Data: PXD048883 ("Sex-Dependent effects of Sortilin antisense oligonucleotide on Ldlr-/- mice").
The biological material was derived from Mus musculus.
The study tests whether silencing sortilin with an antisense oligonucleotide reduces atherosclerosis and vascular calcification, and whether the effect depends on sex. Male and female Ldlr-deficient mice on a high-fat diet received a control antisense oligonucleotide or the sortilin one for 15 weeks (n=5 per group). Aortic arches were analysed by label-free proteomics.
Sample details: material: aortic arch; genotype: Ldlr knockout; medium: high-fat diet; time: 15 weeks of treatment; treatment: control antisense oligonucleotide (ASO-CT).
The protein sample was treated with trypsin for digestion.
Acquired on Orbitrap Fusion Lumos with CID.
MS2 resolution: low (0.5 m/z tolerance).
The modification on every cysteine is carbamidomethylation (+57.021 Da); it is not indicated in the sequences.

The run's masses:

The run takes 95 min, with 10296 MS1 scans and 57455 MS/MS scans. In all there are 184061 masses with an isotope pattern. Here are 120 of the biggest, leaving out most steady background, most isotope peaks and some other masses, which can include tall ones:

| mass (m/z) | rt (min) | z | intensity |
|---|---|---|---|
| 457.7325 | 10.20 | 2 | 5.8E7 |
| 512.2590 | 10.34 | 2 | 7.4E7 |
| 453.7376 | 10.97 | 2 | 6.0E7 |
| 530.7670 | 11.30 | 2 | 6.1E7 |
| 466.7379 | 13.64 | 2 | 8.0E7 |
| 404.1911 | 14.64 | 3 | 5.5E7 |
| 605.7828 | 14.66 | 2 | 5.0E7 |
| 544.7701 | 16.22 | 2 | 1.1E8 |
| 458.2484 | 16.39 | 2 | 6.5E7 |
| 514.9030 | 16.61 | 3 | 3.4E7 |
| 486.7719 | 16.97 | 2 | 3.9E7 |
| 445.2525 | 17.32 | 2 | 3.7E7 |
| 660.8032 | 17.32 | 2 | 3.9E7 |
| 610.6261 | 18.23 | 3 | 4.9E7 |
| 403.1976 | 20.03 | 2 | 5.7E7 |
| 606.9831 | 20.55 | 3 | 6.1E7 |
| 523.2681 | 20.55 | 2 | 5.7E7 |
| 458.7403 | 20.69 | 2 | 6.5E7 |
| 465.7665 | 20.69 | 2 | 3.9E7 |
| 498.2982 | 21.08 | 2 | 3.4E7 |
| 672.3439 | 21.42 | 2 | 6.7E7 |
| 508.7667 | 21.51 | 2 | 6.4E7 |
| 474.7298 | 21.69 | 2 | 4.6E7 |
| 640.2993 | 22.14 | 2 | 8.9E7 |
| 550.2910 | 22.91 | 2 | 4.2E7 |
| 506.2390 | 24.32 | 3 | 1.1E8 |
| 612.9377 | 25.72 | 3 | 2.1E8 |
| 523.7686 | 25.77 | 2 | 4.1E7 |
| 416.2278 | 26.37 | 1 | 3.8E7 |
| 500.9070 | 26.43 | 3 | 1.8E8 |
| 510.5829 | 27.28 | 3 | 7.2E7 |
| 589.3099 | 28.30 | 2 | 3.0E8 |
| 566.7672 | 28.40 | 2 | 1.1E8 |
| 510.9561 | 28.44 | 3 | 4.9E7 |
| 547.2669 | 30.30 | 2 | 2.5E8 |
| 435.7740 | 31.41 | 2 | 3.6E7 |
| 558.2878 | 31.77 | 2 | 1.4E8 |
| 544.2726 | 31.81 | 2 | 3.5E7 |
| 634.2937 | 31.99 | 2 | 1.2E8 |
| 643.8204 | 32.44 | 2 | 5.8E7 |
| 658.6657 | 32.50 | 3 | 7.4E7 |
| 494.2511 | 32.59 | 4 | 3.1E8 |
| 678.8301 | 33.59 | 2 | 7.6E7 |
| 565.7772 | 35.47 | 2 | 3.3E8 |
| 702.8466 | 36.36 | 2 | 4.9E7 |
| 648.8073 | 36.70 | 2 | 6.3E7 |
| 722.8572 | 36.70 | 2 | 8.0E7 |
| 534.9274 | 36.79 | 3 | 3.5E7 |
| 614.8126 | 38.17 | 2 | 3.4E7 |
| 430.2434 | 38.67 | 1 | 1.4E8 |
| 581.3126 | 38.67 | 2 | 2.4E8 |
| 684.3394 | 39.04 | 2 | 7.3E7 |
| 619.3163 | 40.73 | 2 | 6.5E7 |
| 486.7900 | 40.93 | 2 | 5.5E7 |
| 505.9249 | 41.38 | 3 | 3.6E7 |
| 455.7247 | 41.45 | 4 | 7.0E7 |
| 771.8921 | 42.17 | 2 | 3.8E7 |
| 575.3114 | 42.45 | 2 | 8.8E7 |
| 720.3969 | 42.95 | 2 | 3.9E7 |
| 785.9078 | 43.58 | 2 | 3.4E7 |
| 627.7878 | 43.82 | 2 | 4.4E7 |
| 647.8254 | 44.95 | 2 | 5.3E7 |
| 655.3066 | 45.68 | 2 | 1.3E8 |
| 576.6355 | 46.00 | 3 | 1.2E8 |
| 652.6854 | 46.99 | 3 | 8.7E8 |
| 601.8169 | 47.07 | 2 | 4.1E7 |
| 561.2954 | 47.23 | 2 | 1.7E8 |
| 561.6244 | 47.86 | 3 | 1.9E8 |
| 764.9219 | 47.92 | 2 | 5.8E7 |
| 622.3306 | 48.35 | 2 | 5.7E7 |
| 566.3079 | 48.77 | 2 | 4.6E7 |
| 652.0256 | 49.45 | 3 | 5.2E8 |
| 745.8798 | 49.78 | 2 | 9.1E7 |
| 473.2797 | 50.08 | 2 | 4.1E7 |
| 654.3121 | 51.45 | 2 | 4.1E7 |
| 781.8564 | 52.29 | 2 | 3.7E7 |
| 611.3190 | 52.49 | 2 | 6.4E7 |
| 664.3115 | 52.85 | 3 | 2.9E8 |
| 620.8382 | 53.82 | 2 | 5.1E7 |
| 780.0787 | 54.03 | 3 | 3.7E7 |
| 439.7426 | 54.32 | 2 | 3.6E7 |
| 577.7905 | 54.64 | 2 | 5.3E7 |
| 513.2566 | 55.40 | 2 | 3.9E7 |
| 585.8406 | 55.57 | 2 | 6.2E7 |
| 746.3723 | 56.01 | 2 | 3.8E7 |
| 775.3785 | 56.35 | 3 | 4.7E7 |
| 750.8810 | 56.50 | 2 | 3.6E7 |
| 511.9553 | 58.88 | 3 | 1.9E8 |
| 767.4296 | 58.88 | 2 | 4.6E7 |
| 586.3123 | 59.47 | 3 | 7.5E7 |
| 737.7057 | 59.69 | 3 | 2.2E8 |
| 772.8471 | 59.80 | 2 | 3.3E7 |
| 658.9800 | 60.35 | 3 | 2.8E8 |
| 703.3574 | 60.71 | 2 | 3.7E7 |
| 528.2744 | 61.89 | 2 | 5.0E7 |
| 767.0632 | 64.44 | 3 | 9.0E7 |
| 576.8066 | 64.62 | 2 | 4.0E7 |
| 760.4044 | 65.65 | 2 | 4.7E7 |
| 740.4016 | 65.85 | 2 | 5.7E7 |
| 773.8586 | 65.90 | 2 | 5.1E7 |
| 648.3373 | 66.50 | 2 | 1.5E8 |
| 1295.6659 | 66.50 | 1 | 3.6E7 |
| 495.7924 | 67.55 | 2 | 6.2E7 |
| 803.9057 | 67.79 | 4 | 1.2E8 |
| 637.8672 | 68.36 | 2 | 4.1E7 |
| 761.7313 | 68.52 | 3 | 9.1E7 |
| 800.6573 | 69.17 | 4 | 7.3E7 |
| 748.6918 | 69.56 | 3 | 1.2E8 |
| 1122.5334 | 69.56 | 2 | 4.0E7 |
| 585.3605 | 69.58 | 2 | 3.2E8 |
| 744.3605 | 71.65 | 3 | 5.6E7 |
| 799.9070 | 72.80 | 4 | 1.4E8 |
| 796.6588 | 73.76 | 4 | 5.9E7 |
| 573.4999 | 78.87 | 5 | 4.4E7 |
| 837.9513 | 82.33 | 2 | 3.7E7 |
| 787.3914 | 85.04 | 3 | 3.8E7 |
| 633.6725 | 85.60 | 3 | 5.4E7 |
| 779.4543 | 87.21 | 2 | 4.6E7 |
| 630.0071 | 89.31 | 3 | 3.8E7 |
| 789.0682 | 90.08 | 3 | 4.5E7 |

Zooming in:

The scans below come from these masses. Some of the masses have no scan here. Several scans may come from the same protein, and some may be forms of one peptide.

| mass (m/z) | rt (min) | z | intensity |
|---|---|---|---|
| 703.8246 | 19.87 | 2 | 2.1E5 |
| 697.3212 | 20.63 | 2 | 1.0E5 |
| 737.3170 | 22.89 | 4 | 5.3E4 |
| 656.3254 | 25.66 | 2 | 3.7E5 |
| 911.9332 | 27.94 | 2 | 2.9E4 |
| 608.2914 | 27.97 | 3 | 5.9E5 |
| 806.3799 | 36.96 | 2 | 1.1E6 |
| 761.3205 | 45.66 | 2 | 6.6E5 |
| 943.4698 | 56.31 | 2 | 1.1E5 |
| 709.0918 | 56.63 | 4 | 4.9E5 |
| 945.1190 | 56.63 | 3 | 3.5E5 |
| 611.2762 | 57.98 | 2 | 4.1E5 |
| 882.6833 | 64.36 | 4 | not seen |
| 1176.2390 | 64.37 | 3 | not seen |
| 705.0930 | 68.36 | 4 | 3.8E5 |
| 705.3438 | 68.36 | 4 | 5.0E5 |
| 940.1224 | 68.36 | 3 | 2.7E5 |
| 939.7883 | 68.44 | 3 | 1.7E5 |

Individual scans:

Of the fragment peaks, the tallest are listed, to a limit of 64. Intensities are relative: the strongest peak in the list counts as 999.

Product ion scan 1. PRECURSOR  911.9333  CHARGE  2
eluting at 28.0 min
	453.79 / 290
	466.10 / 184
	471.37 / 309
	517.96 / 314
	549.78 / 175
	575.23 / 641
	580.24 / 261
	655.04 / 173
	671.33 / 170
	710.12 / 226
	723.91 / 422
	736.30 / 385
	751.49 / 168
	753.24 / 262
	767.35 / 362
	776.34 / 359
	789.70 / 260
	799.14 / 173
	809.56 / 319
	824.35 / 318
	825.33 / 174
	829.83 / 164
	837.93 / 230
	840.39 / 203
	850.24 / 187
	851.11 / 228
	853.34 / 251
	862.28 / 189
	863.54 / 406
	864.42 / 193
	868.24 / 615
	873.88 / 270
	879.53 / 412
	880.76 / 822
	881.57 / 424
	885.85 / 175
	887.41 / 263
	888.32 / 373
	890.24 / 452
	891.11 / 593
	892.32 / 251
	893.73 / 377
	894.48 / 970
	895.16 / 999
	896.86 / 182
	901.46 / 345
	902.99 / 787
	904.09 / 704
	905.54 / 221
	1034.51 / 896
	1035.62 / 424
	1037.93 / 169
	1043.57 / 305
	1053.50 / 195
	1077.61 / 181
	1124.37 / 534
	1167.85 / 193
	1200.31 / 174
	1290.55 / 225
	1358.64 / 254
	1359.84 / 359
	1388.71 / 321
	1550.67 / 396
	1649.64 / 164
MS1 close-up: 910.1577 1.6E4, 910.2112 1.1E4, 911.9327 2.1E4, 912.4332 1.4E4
Peptide matches: {"STTSAPEDEISNRYPR": "99%"}
Annotated peaks: 517.96 -> y(8)++; 575.23 -> y(9)++; 723.91 -> y(12)++; 767.35 -> y(13)++; 776.34 -> b(14)++; 887.41 -> y(7)-H2O; 902.99 -> prec-H2O++; 905.54 -> y(7); 1034.51 -> y(8); 1035.62 -> y(8) isotope; 1358.64 -> y(11)-NH3; 1388.71 -> b(13)

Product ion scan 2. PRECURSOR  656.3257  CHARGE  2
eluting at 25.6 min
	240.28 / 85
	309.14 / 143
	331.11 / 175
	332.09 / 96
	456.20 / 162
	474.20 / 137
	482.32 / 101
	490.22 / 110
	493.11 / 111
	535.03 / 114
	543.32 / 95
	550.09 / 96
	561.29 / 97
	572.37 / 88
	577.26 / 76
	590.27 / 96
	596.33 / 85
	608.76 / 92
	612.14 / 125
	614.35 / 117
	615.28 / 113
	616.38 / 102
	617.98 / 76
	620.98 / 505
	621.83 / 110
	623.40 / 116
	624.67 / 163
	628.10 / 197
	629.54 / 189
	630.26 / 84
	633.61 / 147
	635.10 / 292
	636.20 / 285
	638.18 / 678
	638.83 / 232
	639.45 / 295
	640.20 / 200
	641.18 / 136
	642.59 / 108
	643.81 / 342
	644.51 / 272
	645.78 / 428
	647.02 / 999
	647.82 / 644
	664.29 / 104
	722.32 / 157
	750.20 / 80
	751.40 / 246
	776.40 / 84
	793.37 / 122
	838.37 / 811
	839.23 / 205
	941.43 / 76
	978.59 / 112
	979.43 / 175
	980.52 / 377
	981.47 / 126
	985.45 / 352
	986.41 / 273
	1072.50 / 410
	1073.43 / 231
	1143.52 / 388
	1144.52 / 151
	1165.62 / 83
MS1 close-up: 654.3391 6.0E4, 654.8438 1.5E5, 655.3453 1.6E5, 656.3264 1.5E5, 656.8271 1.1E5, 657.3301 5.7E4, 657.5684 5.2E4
Peptide matches: {"APASFSSSSTLEK": "99%"}
Annotated peaks: 309.14 -> b(4)-H2O; 456.20 -> b(5)-H2O; 474.20 -> b(5); 490.22 -> y(4); 543.32 -> b(6)-H2O; 561.29 -> b(6); 572.37 -> y(11)++; 577.26 -> y(5); 620.98 -> y(12)++; 630.26 -> b(7)-H2O; 647.02 -> prec-H2O++; 664.29 -> y(6); 751.40 -> y(7); 838.37 -> y(8); 839.23 -> y(8) isotope; 985.45 -> y(9); 986.41 -> y(9) isotope; 1072.50 -> y(10); 1073.43 -> y(10) isotope; 1143.52 -> y(11); 1144.52 -> y(11) isotope; 1165.62 -> b(12)

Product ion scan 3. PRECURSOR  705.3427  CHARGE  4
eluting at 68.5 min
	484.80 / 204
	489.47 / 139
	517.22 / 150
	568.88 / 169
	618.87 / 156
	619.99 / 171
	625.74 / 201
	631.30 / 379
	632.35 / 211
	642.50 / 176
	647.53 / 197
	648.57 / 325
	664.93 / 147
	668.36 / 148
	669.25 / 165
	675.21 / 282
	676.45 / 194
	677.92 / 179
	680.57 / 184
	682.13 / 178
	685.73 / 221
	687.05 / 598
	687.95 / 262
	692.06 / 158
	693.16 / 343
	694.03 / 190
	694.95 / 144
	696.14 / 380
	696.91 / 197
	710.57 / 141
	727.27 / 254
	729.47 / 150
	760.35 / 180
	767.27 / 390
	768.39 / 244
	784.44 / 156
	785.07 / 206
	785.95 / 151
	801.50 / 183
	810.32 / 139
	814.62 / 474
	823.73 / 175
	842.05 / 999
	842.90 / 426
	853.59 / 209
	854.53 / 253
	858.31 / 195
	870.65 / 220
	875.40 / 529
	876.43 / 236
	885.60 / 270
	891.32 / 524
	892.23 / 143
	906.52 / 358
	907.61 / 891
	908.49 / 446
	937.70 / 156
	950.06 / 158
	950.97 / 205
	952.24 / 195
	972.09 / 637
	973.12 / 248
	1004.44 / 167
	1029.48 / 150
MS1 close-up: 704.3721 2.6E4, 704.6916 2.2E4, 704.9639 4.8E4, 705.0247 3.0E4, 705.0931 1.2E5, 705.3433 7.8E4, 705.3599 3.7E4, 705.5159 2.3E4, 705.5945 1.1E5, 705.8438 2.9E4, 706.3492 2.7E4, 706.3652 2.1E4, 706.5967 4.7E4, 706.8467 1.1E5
Peptide matches: {"LKEEIDLLNRDLDDMEDENEQLK via the M+1 peak": "99%"}
Annotated peaks: 517.22 -> y(4); 631.30 -> y(5); 648.57 -> b(16)+++; 687.05 -> b(17)+++; 760.35 -> y(6); 784.44 -> b(13)++; 842.05 -> b(14)++; 875.40 -> y(7); 876.43 -> y(7) isotope; 891.32 -> b(22)+++; 907.61 -> b(15)++; 972.09 -> b(16)++; 1004.44 -> y(8); 1029.48 -> b(17)++

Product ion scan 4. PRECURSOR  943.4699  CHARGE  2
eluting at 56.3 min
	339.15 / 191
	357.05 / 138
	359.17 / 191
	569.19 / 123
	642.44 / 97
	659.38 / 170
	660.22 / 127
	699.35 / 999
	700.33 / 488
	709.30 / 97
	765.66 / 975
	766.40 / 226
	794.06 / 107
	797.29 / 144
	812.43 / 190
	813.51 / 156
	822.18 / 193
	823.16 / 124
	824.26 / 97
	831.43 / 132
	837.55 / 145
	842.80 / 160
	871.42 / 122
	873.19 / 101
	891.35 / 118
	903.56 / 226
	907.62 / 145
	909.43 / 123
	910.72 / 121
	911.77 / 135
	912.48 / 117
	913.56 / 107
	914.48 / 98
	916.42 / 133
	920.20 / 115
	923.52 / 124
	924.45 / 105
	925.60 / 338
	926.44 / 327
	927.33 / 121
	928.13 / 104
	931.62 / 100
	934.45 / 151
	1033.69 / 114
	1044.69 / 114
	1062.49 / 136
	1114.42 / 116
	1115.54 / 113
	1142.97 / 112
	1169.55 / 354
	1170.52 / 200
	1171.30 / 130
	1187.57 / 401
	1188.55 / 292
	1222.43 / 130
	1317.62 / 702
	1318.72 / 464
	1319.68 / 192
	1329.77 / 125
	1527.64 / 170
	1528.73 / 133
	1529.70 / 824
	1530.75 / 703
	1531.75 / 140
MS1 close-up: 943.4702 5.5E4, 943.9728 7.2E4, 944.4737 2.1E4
Peptide matches: {"AATLPDPGTSYLPQDPSR": "99%"}
Annotated peaks: 339.15 -> b(4)-H2O; 357.05 -> b(4); 359.17 -> y(3); 569.19 -> b(6); 659.38 -> y(12)++; 699.35 -> y(6); 700.33 -> y(6) isotope; 765.66 -> y(14)++; 812.43 -> y(7); 822.18 -> y(15)++; 934.45 -> prec-H2O++; 1062.49 -> y(9); 1169.55 -> b(12)-H2O; 1170.52 -> b(12)-H2O isotope; 1187.57 -> b(12); 1188.55 -> b(12) isotope; 1317.62 -> y(12); 1318.72 -> y(12) isotope; 1527.64 -> b(15); 1528.73 -> b(15) isotope; 1529.70 -> y(14); 1530.75 -> y(14) isotope

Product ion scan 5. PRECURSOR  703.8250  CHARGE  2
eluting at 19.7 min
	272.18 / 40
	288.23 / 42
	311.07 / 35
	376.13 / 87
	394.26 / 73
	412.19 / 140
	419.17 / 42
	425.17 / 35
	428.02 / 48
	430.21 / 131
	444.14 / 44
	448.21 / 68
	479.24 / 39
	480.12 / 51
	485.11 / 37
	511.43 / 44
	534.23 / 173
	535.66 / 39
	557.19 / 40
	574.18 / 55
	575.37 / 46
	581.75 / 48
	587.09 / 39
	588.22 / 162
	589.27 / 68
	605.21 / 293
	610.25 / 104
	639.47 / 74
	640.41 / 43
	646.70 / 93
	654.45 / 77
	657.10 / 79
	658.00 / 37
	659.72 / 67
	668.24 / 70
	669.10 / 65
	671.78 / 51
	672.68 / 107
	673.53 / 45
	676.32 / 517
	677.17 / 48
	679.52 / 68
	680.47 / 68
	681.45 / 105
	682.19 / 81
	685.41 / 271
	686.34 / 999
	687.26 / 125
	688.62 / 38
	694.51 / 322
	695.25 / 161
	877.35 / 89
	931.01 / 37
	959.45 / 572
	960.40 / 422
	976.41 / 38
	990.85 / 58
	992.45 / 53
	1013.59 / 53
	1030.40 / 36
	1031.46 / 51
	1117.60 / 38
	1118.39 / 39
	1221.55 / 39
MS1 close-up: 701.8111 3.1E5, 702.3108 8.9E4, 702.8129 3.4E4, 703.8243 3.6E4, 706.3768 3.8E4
Peptide matches: {"STTSAPEDEISNR": "99%"}
Annotated peaks: 376.13 -> y(3); 430.21 -> b(5)-H2O; 448.21 -> b(5); 610.25 -> y(11)++; 694.51 -> prec-H2O++; 959.45 -> y(8); 960.40 -> y(8) isotope; 1030.40 -> y(9); 1031.46 -> b(10); 1117.60 -> y(10); 1118.39 -> b(11)

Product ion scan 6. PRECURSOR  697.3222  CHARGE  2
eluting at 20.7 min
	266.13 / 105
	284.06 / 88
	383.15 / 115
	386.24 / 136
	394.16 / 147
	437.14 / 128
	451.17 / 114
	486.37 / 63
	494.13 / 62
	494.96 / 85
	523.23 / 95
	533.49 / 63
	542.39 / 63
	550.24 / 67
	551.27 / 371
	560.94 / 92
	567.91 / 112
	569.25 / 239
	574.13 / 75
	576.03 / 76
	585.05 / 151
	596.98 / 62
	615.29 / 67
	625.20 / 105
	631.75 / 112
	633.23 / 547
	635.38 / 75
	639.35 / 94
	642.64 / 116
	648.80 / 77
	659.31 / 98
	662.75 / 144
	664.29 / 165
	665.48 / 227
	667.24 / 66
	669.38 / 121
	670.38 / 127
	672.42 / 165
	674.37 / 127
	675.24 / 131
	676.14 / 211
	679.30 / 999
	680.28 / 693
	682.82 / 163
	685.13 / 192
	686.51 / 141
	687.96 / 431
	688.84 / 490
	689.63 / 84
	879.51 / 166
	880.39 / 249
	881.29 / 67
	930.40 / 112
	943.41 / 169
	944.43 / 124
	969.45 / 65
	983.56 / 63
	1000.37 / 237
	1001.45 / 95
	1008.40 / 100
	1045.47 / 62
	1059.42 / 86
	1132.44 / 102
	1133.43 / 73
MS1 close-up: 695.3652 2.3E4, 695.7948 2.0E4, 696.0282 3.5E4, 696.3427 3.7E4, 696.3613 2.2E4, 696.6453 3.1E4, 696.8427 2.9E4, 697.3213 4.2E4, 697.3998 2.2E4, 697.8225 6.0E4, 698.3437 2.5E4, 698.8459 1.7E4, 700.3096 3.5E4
Peptide matches: {"[Gln->pyro-Glu]-QNPAGPGSSGGDPAAK": "90%"}
Annotated peaks: 386.24 -> y(4); 394.16 -> b(4); 451.17 -> b(5); 585.05 -> y(14)++; 615.29 -> y(7); 674.37 -> b(8)-H2O; 675.24 -> b(8)-NH3; 687.96 -> prec-H2O++; 943.41 -> y(11); 944.43 -> y(11) isotope; 983.56 -> y(12)-NH3; 1000.37 -> y(12); 1001.45 -> y(12) isotope; 1008.40 -> b(12)

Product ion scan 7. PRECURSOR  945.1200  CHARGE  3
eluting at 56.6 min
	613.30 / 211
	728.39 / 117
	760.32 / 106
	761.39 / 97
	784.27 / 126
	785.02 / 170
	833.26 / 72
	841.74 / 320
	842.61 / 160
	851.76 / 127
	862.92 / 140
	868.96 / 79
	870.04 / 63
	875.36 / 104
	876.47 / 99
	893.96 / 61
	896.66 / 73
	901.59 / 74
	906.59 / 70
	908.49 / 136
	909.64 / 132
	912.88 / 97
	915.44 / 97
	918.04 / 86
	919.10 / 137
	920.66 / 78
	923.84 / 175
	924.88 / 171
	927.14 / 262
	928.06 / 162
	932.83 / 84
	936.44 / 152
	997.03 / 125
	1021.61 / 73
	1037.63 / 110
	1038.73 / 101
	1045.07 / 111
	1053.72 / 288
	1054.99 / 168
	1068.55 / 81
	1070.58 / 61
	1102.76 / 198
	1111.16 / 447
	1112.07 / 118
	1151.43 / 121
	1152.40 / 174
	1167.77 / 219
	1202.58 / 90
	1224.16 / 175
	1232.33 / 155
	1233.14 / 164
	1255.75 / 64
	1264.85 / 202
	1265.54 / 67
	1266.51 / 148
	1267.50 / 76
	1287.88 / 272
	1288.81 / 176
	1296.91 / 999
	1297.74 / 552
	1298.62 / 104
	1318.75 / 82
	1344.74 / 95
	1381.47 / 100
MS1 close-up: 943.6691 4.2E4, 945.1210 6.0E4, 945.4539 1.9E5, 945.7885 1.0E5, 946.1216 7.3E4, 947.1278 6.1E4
Peptide matches: {"LKEEIDLLNRDLDDM[Oxidation]EDENEQLK": "99%"}
Annotated peaks: 728.39 -> b(6); 760.32 -> y(6); 784.27 -> b(13)++; 841.74 -> b(14)++ or b(7); 875.36 -> y(7); 896.66 -> b(22)+++; 906.59 -> b(15)-H2O++; 915.44 -> b(15)++; 936.44 -> b(8)-H2O; 997.03 -> y(16)++; 1037.63 -> b(17)++; 1053.72 -> y(17)++; 1068.55 -> b(9); 1111.16 -> y(18)++; 1151.43 -> y(9); 1167.77 -> y(19)++; 1232.33 -> y(20)++; 1266.51 -> y(10); 1267.50 -> y(10) isotope; 1287.88 -> b(21)++ or y(21)-H2O++; 1296.91 -> y(21)++; 1381.47 -> y(11)

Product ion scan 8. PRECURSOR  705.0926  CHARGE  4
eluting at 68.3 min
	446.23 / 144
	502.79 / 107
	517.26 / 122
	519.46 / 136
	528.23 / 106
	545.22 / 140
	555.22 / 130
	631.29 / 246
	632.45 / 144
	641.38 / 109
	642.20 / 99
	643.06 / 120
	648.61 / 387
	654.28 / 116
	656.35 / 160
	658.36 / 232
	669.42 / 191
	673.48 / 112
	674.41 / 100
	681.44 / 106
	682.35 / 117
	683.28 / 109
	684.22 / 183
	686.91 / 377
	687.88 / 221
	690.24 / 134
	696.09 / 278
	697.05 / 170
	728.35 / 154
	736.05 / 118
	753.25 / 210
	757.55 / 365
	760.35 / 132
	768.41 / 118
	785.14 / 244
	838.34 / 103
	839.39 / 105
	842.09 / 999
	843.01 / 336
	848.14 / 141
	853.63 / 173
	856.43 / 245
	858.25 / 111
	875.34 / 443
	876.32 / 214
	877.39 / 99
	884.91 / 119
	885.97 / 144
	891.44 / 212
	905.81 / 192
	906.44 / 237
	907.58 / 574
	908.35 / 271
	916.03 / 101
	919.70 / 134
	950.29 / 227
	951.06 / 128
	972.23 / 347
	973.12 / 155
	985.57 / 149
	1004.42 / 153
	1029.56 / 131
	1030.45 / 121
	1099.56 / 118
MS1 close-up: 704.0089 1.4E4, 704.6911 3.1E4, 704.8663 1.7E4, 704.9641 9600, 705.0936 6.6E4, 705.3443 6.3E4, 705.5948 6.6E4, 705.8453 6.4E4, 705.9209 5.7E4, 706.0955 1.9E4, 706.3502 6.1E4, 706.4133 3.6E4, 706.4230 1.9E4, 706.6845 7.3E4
Against scan 7, the neutral mass is about 16.00 Da lighter. Recurring here: scan 7's b(6) and y(6). Shifted by that mass, divided by the ion's charge: that scan's b(15)++ to 907.58, b(17)++ to 1029.56.
Peptide matches: {"LKEEIDLLNRDLDDMEDENEQLK": "99%"}
Annotated peaks: 517.26 -> y(4); 631.29 -> y(5); 648.61 -> b(16)+++; 686.91 -> b(17)+++; 728.35 -> b(6); 760.35 -> y(6); 842.09 -> b(14)++; 875.34 -> y(7) or y(14)++; 907.58 -> b(15)++; 972.23 -> b(16)++; 1004.42 -> y(8); 1029.56 -> b(17)++

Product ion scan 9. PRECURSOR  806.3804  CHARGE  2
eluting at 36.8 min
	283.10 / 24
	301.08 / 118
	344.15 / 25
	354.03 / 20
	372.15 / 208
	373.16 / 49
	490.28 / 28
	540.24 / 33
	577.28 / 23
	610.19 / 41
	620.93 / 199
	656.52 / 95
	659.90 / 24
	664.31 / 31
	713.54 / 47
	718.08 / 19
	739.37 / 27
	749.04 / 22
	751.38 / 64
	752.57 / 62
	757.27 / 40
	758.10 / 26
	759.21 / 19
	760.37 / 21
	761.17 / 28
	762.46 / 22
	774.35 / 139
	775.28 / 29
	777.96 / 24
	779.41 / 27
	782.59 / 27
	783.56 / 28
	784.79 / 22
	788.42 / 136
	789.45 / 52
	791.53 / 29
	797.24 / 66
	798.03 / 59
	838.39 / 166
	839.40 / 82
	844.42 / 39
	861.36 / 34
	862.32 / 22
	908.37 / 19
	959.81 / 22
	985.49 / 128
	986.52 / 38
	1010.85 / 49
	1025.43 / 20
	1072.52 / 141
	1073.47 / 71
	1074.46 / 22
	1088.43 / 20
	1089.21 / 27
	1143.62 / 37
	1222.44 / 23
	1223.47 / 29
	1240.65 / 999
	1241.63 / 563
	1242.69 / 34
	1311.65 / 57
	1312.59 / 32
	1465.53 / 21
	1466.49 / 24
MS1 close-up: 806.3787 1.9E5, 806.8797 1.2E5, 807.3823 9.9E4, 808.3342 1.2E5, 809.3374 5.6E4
Compared with scan 2, this peptide measures about 300.11 Da heavier. Shared peaks include scan 2's y(5), y(6), y(7), y(8), y(9), y(10), y(11) and y(12)++. Moved by the same mass: scan 2's b(5) to 774.35 (b(8) here), b(6) to 861.36 (b(9) here), b(12) to 1465.53 (b(15) here).
Peptide matches: {"DANAPASFSSSSTLEK": "99%"}
Annotated peaks: 283.10 -> b(3)-H2O; 301.08 -> b(3); 344.15 -> a(4); 372.15 -> b(4); 373.16 -> b(4) isotope; 490.28 -> y(4); 540.24 -> b(6); 577.28 -> y(5); 610.19 -> b(7)-NH3; 620.93 -> y(12)++; 656.52 -> y(13)++; 664.31 -> y(6); 713.54 -> y(14)++; 749.04 -> y(15)++; 751.38 -> y(7); 757.27 -> b(8)-NH3; 774.35 -> b(8); 775.28 -> b(8) isotope; 838.39 -> y(8); 839.40 -> y(8) isotope; 844.42 -> b(9)-NH3; 861.36 -> b(9); 862.32 -> b(9) isotope; 985.49 -> y(9); 986.52 -> y(9) isotope; 1072.52 -> y(10); 1073.47 -> y(10) isotope; 1143.62 -> y(11); 1223.47 -> b(13); 1240.65 -> y(12); 1241.63 -> y(12) isotope; 1311.65 -> y(13); 1312.59 -> y(13) isotope; 1465.53 -> b(15)

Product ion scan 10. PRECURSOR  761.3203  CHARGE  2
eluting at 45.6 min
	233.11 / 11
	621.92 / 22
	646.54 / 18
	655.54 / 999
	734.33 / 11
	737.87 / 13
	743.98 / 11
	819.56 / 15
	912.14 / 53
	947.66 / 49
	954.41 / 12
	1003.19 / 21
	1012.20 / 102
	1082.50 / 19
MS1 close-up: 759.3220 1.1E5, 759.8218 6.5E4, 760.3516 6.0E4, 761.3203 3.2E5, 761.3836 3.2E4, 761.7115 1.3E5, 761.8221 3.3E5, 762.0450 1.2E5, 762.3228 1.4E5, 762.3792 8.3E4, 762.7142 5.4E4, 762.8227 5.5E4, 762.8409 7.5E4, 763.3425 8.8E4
Peptide matches: {"SMHIGEEDTCQSK": "60%", "something else": "40%"}
Annotated peaks: 655.54 -> b(6)

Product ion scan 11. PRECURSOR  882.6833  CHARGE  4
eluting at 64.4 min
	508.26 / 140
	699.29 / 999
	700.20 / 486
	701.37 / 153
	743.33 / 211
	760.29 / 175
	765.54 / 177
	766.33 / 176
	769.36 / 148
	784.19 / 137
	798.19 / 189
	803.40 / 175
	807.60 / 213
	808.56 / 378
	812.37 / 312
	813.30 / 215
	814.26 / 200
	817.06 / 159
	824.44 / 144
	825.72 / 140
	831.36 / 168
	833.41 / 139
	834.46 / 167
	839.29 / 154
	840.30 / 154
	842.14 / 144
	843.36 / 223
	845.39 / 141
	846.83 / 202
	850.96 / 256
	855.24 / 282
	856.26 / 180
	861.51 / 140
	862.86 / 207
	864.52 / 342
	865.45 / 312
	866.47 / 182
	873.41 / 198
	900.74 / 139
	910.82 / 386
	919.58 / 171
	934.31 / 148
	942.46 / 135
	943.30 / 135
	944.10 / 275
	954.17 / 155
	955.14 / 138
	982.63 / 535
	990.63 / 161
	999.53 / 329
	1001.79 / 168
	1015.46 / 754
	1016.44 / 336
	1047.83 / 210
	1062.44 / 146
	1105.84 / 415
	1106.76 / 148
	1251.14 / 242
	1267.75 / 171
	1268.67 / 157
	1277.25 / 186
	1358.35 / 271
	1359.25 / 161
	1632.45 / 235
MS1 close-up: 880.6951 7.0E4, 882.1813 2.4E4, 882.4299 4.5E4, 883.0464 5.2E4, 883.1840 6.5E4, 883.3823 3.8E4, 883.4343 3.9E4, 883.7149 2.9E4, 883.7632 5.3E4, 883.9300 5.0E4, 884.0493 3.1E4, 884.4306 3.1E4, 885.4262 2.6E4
Peptide matches: {"REDAITQQNTIQNEAATLPDPGTSYLPQDPSR via the M+1 peak": "90%"}
Annotated peaks: 699.29 -> y(6); 700.20 -> y(6) isotope; 765.54 -> y(14)++; 812.37 -> y(7); 942.46 -> b(8); 990.63 -> b(18)-H2O++; 999.53 -> b(18)++; 1062.44 -> y(9); 1105.84 -> b(20)++; 1267.75 -> b(24)-H2O++; 1358.35 -> b(25)++

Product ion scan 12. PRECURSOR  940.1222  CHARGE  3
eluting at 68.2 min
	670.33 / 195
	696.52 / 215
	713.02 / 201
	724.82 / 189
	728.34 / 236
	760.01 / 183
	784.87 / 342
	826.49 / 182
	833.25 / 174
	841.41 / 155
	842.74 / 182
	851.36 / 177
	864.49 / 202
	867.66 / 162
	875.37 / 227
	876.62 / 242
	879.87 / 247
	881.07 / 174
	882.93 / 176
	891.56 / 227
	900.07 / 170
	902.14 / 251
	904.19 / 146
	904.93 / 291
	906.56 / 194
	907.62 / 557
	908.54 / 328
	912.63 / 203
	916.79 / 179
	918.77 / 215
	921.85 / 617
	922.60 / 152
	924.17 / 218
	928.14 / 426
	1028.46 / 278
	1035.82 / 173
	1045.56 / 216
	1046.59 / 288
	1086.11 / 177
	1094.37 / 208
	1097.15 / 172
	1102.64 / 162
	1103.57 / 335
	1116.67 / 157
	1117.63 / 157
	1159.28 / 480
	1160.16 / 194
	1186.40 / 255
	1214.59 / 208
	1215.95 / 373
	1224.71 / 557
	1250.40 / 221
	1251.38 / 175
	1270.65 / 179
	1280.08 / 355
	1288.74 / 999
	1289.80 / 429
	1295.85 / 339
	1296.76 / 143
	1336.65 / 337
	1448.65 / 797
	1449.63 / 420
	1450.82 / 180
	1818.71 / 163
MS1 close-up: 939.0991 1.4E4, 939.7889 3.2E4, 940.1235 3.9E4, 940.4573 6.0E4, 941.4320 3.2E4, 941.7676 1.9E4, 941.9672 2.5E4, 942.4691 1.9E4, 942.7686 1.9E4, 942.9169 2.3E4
Peptide matches: {"LKEEIDLLNRDLDDMEDENEQLK via the M+1 peak": "50%", "LKEEIDLLN[Deamidated]RDLDDMEDENEQLK": "50%"}
A deamidated peptide is hard to tell from a heavier isotope of the unmodified one.
Annotated peaks for the first candidate: 670.33 -> b(11)++; 728.34 -> b(6); 784.87 -> b(13)++; 841.41 -> b(7); 875.37 -> y(7); 907.62 -> b(15)++; 1045.56 -> y(17)++; 1159.28 -> y(19)++; 1215.95 -> b(20)++; 1224.71 -> b(10); 1250.40 -> y(10); 1251.38 -> y(10) isotope; 1270.65 -> b(21)-H2O++; 1280.08 -> b(21)++; 1288.74 -> y(21)++

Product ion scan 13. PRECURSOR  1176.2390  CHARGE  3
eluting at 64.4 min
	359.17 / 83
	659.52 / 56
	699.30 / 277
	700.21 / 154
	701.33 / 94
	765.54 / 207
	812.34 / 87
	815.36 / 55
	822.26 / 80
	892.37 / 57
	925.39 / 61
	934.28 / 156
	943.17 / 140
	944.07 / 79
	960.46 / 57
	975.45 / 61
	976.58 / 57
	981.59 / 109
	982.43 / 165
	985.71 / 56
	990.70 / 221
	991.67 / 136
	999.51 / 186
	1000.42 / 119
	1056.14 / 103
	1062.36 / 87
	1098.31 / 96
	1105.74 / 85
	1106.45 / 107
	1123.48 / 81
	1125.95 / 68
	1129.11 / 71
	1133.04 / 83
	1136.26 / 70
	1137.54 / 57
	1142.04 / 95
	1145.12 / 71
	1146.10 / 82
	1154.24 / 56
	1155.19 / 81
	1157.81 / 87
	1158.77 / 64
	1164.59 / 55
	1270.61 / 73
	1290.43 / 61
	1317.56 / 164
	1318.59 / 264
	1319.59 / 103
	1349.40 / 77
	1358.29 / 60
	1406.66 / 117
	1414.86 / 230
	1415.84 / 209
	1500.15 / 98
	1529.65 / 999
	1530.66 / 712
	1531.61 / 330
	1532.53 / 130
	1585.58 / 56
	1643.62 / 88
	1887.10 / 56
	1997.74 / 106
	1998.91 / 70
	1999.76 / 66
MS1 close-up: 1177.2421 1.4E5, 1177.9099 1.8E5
Relative to scan 4, this peptide measures about 1640.77 Da heavier. Recurring here: scan 4's y(3), y(6), y(7), y(9), y(12), y(12)++, y(14) and y(14)++.
Peptide matches: {"REDAITQQNTIQNEAATLPDPGTSYLPQDPSR": "90%"}
Annotated peaks: 359.17 -> y(3); 659.52 -> y(12)++; 699.30 -> y(6); 700.21 -> y(6) isotope; 765.54 -> y(14)++; 812.34 -> y(7); 892.37 -> b(16)++; 925.39 -> b(8)-NH3; 943.17 -> b(17)++ or y(18)++; 975.45 -> y(8); 990.70 -> b(18)-H2O++; 1056.14 -> y(20)-H2O++; 1062.36 -> y(9); 1105.74 -> b(20)++; 1129.11 -> y(21)++; 1145.12 -> b(21)-H2O++; 1154.24 -> b(21)++; 1270.61 -> b(11); 1317.56 -> y(12); 1358.29 -> b(25)++; 1414.86 -> b(26)++; 1529.65 -> y(14); 1530.66 -> y(14) isotope

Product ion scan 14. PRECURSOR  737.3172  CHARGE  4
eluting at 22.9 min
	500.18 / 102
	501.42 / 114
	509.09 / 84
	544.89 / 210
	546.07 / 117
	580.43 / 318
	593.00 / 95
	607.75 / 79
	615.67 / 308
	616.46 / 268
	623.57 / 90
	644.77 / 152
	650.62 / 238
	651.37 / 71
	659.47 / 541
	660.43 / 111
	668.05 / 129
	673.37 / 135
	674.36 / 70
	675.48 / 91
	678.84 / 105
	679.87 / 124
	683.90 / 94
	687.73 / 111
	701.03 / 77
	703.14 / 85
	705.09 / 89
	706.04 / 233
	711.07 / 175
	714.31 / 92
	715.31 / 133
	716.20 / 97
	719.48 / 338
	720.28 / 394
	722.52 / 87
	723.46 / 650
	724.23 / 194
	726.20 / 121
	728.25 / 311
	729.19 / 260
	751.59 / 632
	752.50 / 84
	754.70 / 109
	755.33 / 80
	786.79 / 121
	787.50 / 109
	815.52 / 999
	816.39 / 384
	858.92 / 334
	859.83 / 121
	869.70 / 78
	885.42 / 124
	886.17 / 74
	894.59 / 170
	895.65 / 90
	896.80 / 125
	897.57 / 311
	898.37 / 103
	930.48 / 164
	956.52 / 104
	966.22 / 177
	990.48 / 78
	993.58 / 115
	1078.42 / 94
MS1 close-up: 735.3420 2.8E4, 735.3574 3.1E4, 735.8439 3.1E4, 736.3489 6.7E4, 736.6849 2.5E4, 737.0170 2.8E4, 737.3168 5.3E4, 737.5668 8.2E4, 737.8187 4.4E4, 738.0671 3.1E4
Peptide matches: {"R[Deamidated]AEDECPSAAAASGAPGSRGDEEEPDSAR": "30%", "something else": "70%"}
Annotated peaks: 544.89 -> b(10)++; 580.43 -> b(11)++; 615.67 -> b(12)++; 659.47 -> b(13)++; 687.73 -> b(14)++; 723.46 -> b(15)++; 751.59 -> y(14)++; 786.79 -> y(15)++; 815.52 -> y(16)++; 858.92 -> y(17)++; 894.59 -> y(18)++

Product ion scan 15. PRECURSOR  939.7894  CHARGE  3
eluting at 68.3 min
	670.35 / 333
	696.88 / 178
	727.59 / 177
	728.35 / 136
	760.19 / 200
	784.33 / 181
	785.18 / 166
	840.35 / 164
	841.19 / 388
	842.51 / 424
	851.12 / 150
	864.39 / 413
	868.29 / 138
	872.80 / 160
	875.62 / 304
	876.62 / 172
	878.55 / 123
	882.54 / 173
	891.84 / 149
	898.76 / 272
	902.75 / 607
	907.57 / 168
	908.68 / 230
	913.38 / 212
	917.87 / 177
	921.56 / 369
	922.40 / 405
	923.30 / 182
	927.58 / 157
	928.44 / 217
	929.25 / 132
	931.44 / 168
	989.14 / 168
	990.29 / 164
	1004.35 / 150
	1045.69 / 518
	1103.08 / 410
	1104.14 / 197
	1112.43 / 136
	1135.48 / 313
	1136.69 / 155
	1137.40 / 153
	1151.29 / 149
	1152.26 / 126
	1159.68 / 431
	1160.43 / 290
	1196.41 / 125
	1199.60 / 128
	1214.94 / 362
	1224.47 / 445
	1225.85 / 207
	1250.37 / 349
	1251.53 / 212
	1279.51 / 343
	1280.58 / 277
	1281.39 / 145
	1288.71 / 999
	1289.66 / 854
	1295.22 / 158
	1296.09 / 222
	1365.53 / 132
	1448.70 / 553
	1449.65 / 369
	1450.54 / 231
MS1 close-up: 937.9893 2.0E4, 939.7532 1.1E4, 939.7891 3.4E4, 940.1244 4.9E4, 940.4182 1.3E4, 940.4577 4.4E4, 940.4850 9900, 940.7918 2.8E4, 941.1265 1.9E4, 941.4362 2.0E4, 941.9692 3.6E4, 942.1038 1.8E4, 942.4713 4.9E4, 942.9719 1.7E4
The same neutral mass as scan 8, in a different charge state and at about the same time. The peaks in common include that scan's b(15)++, y(6) and y(8).
Peptide matches: {"LKEEIDLLNRDLDDMEDENEQLK": "99%"}
Annotated peaks: 670.35 -> b(11)++; 760.19 -> y(6); 784.33 -> b(13)++; 841.19 -> b(7); 875.62 -> y(14)++; 907.57 -> b(15)++; 989.14 -> y(16)++; 1004.35 -> y(8); 1045.69 -> y(17)++; 1103.08 -> y(18)++; 1135.48 -> y(9); 1159.68 -> y(19)++; 1224.47 -> b(10) or y(20)++; 1250.37 -> y(10); 1251.53 -> y(10) isotope; 1279.51 -> b(21)++; 1288.71 -> y(21)++; 1365.53 -> y(11)

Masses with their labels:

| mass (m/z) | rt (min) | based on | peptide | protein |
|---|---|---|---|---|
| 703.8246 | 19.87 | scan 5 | STTSAPEDEISNR | Pawr |
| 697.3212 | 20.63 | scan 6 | [Gln->pyro-Glu]-QNPAGPGSSGGDPAAK | Pawr |
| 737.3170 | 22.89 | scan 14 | R[Deamidated]AEDECPSAAAASGAPGSRGDEEEPDSAR (only a guess) | Pawr, if the peptide is right |
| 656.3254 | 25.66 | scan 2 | APASFSSSSTLEK | Pawr |
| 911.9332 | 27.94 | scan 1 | STTSAPEDEISNRYPR | Pawr |
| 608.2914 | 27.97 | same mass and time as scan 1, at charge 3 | STTSAPEDEISNRYPR | Pawr |
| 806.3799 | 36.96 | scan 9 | DANAPASFSSSSTLEK | Pawr |
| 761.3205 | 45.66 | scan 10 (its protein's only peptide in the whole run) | SMHIGEEDTCQSK (uncertain) | Zfp52, if the peptide is right (rests on one peptide) |
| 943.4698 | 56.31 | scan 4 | AATLPDPGTSYLPQDPSR | Pawr |
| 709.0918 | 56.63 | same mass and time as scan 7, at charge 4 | LKEEIDLLNRDLDDM[Oxidation]EDENEQLK | Pawr |
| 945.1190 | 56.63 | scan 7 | LKEEIDLLNRDLDDM[Oxidation]EDENEQLK | Pawr |
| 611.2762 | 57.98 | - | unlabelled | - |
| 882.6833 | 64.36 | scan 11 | REDAITQQNTIQNEAATLPDPGTSYLPQDPSR via the M+1 peak | Pawr |
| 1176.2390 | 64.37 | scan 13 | REDAITQQNTIQNEAATLPDPGTSYLPQDPSR | Pawr |
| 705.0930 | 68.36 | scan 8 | LKEEIDLLNRDLDDMEDENEQLK | Pawr |
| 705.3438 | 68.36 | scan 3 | LKEEIDLLNRDLDDMEDENEQLK via the M+1 peak | Pawr |
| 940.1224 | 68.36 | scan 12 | LKEEIDLLNRDLDDMEDENEQLK via the M+1 peak (uncertain) | Pawr |
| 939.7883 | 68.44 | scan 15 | LKEEIDLLNRDLDDMEDENEQLK | Pawr |

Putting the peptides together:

- Scans 1, 2, 3, 4, 5, 6, 7, 8, 9, 11, 12, 13 and 15: 8 peptides of PRKC apoptosis WT1 regulator protein (Pawr, Q925B0). These scans cover residues 31-46, 182-213, 221-236, 248-263 and 296-318 of its 333 residues. Scan 14 may belong here too.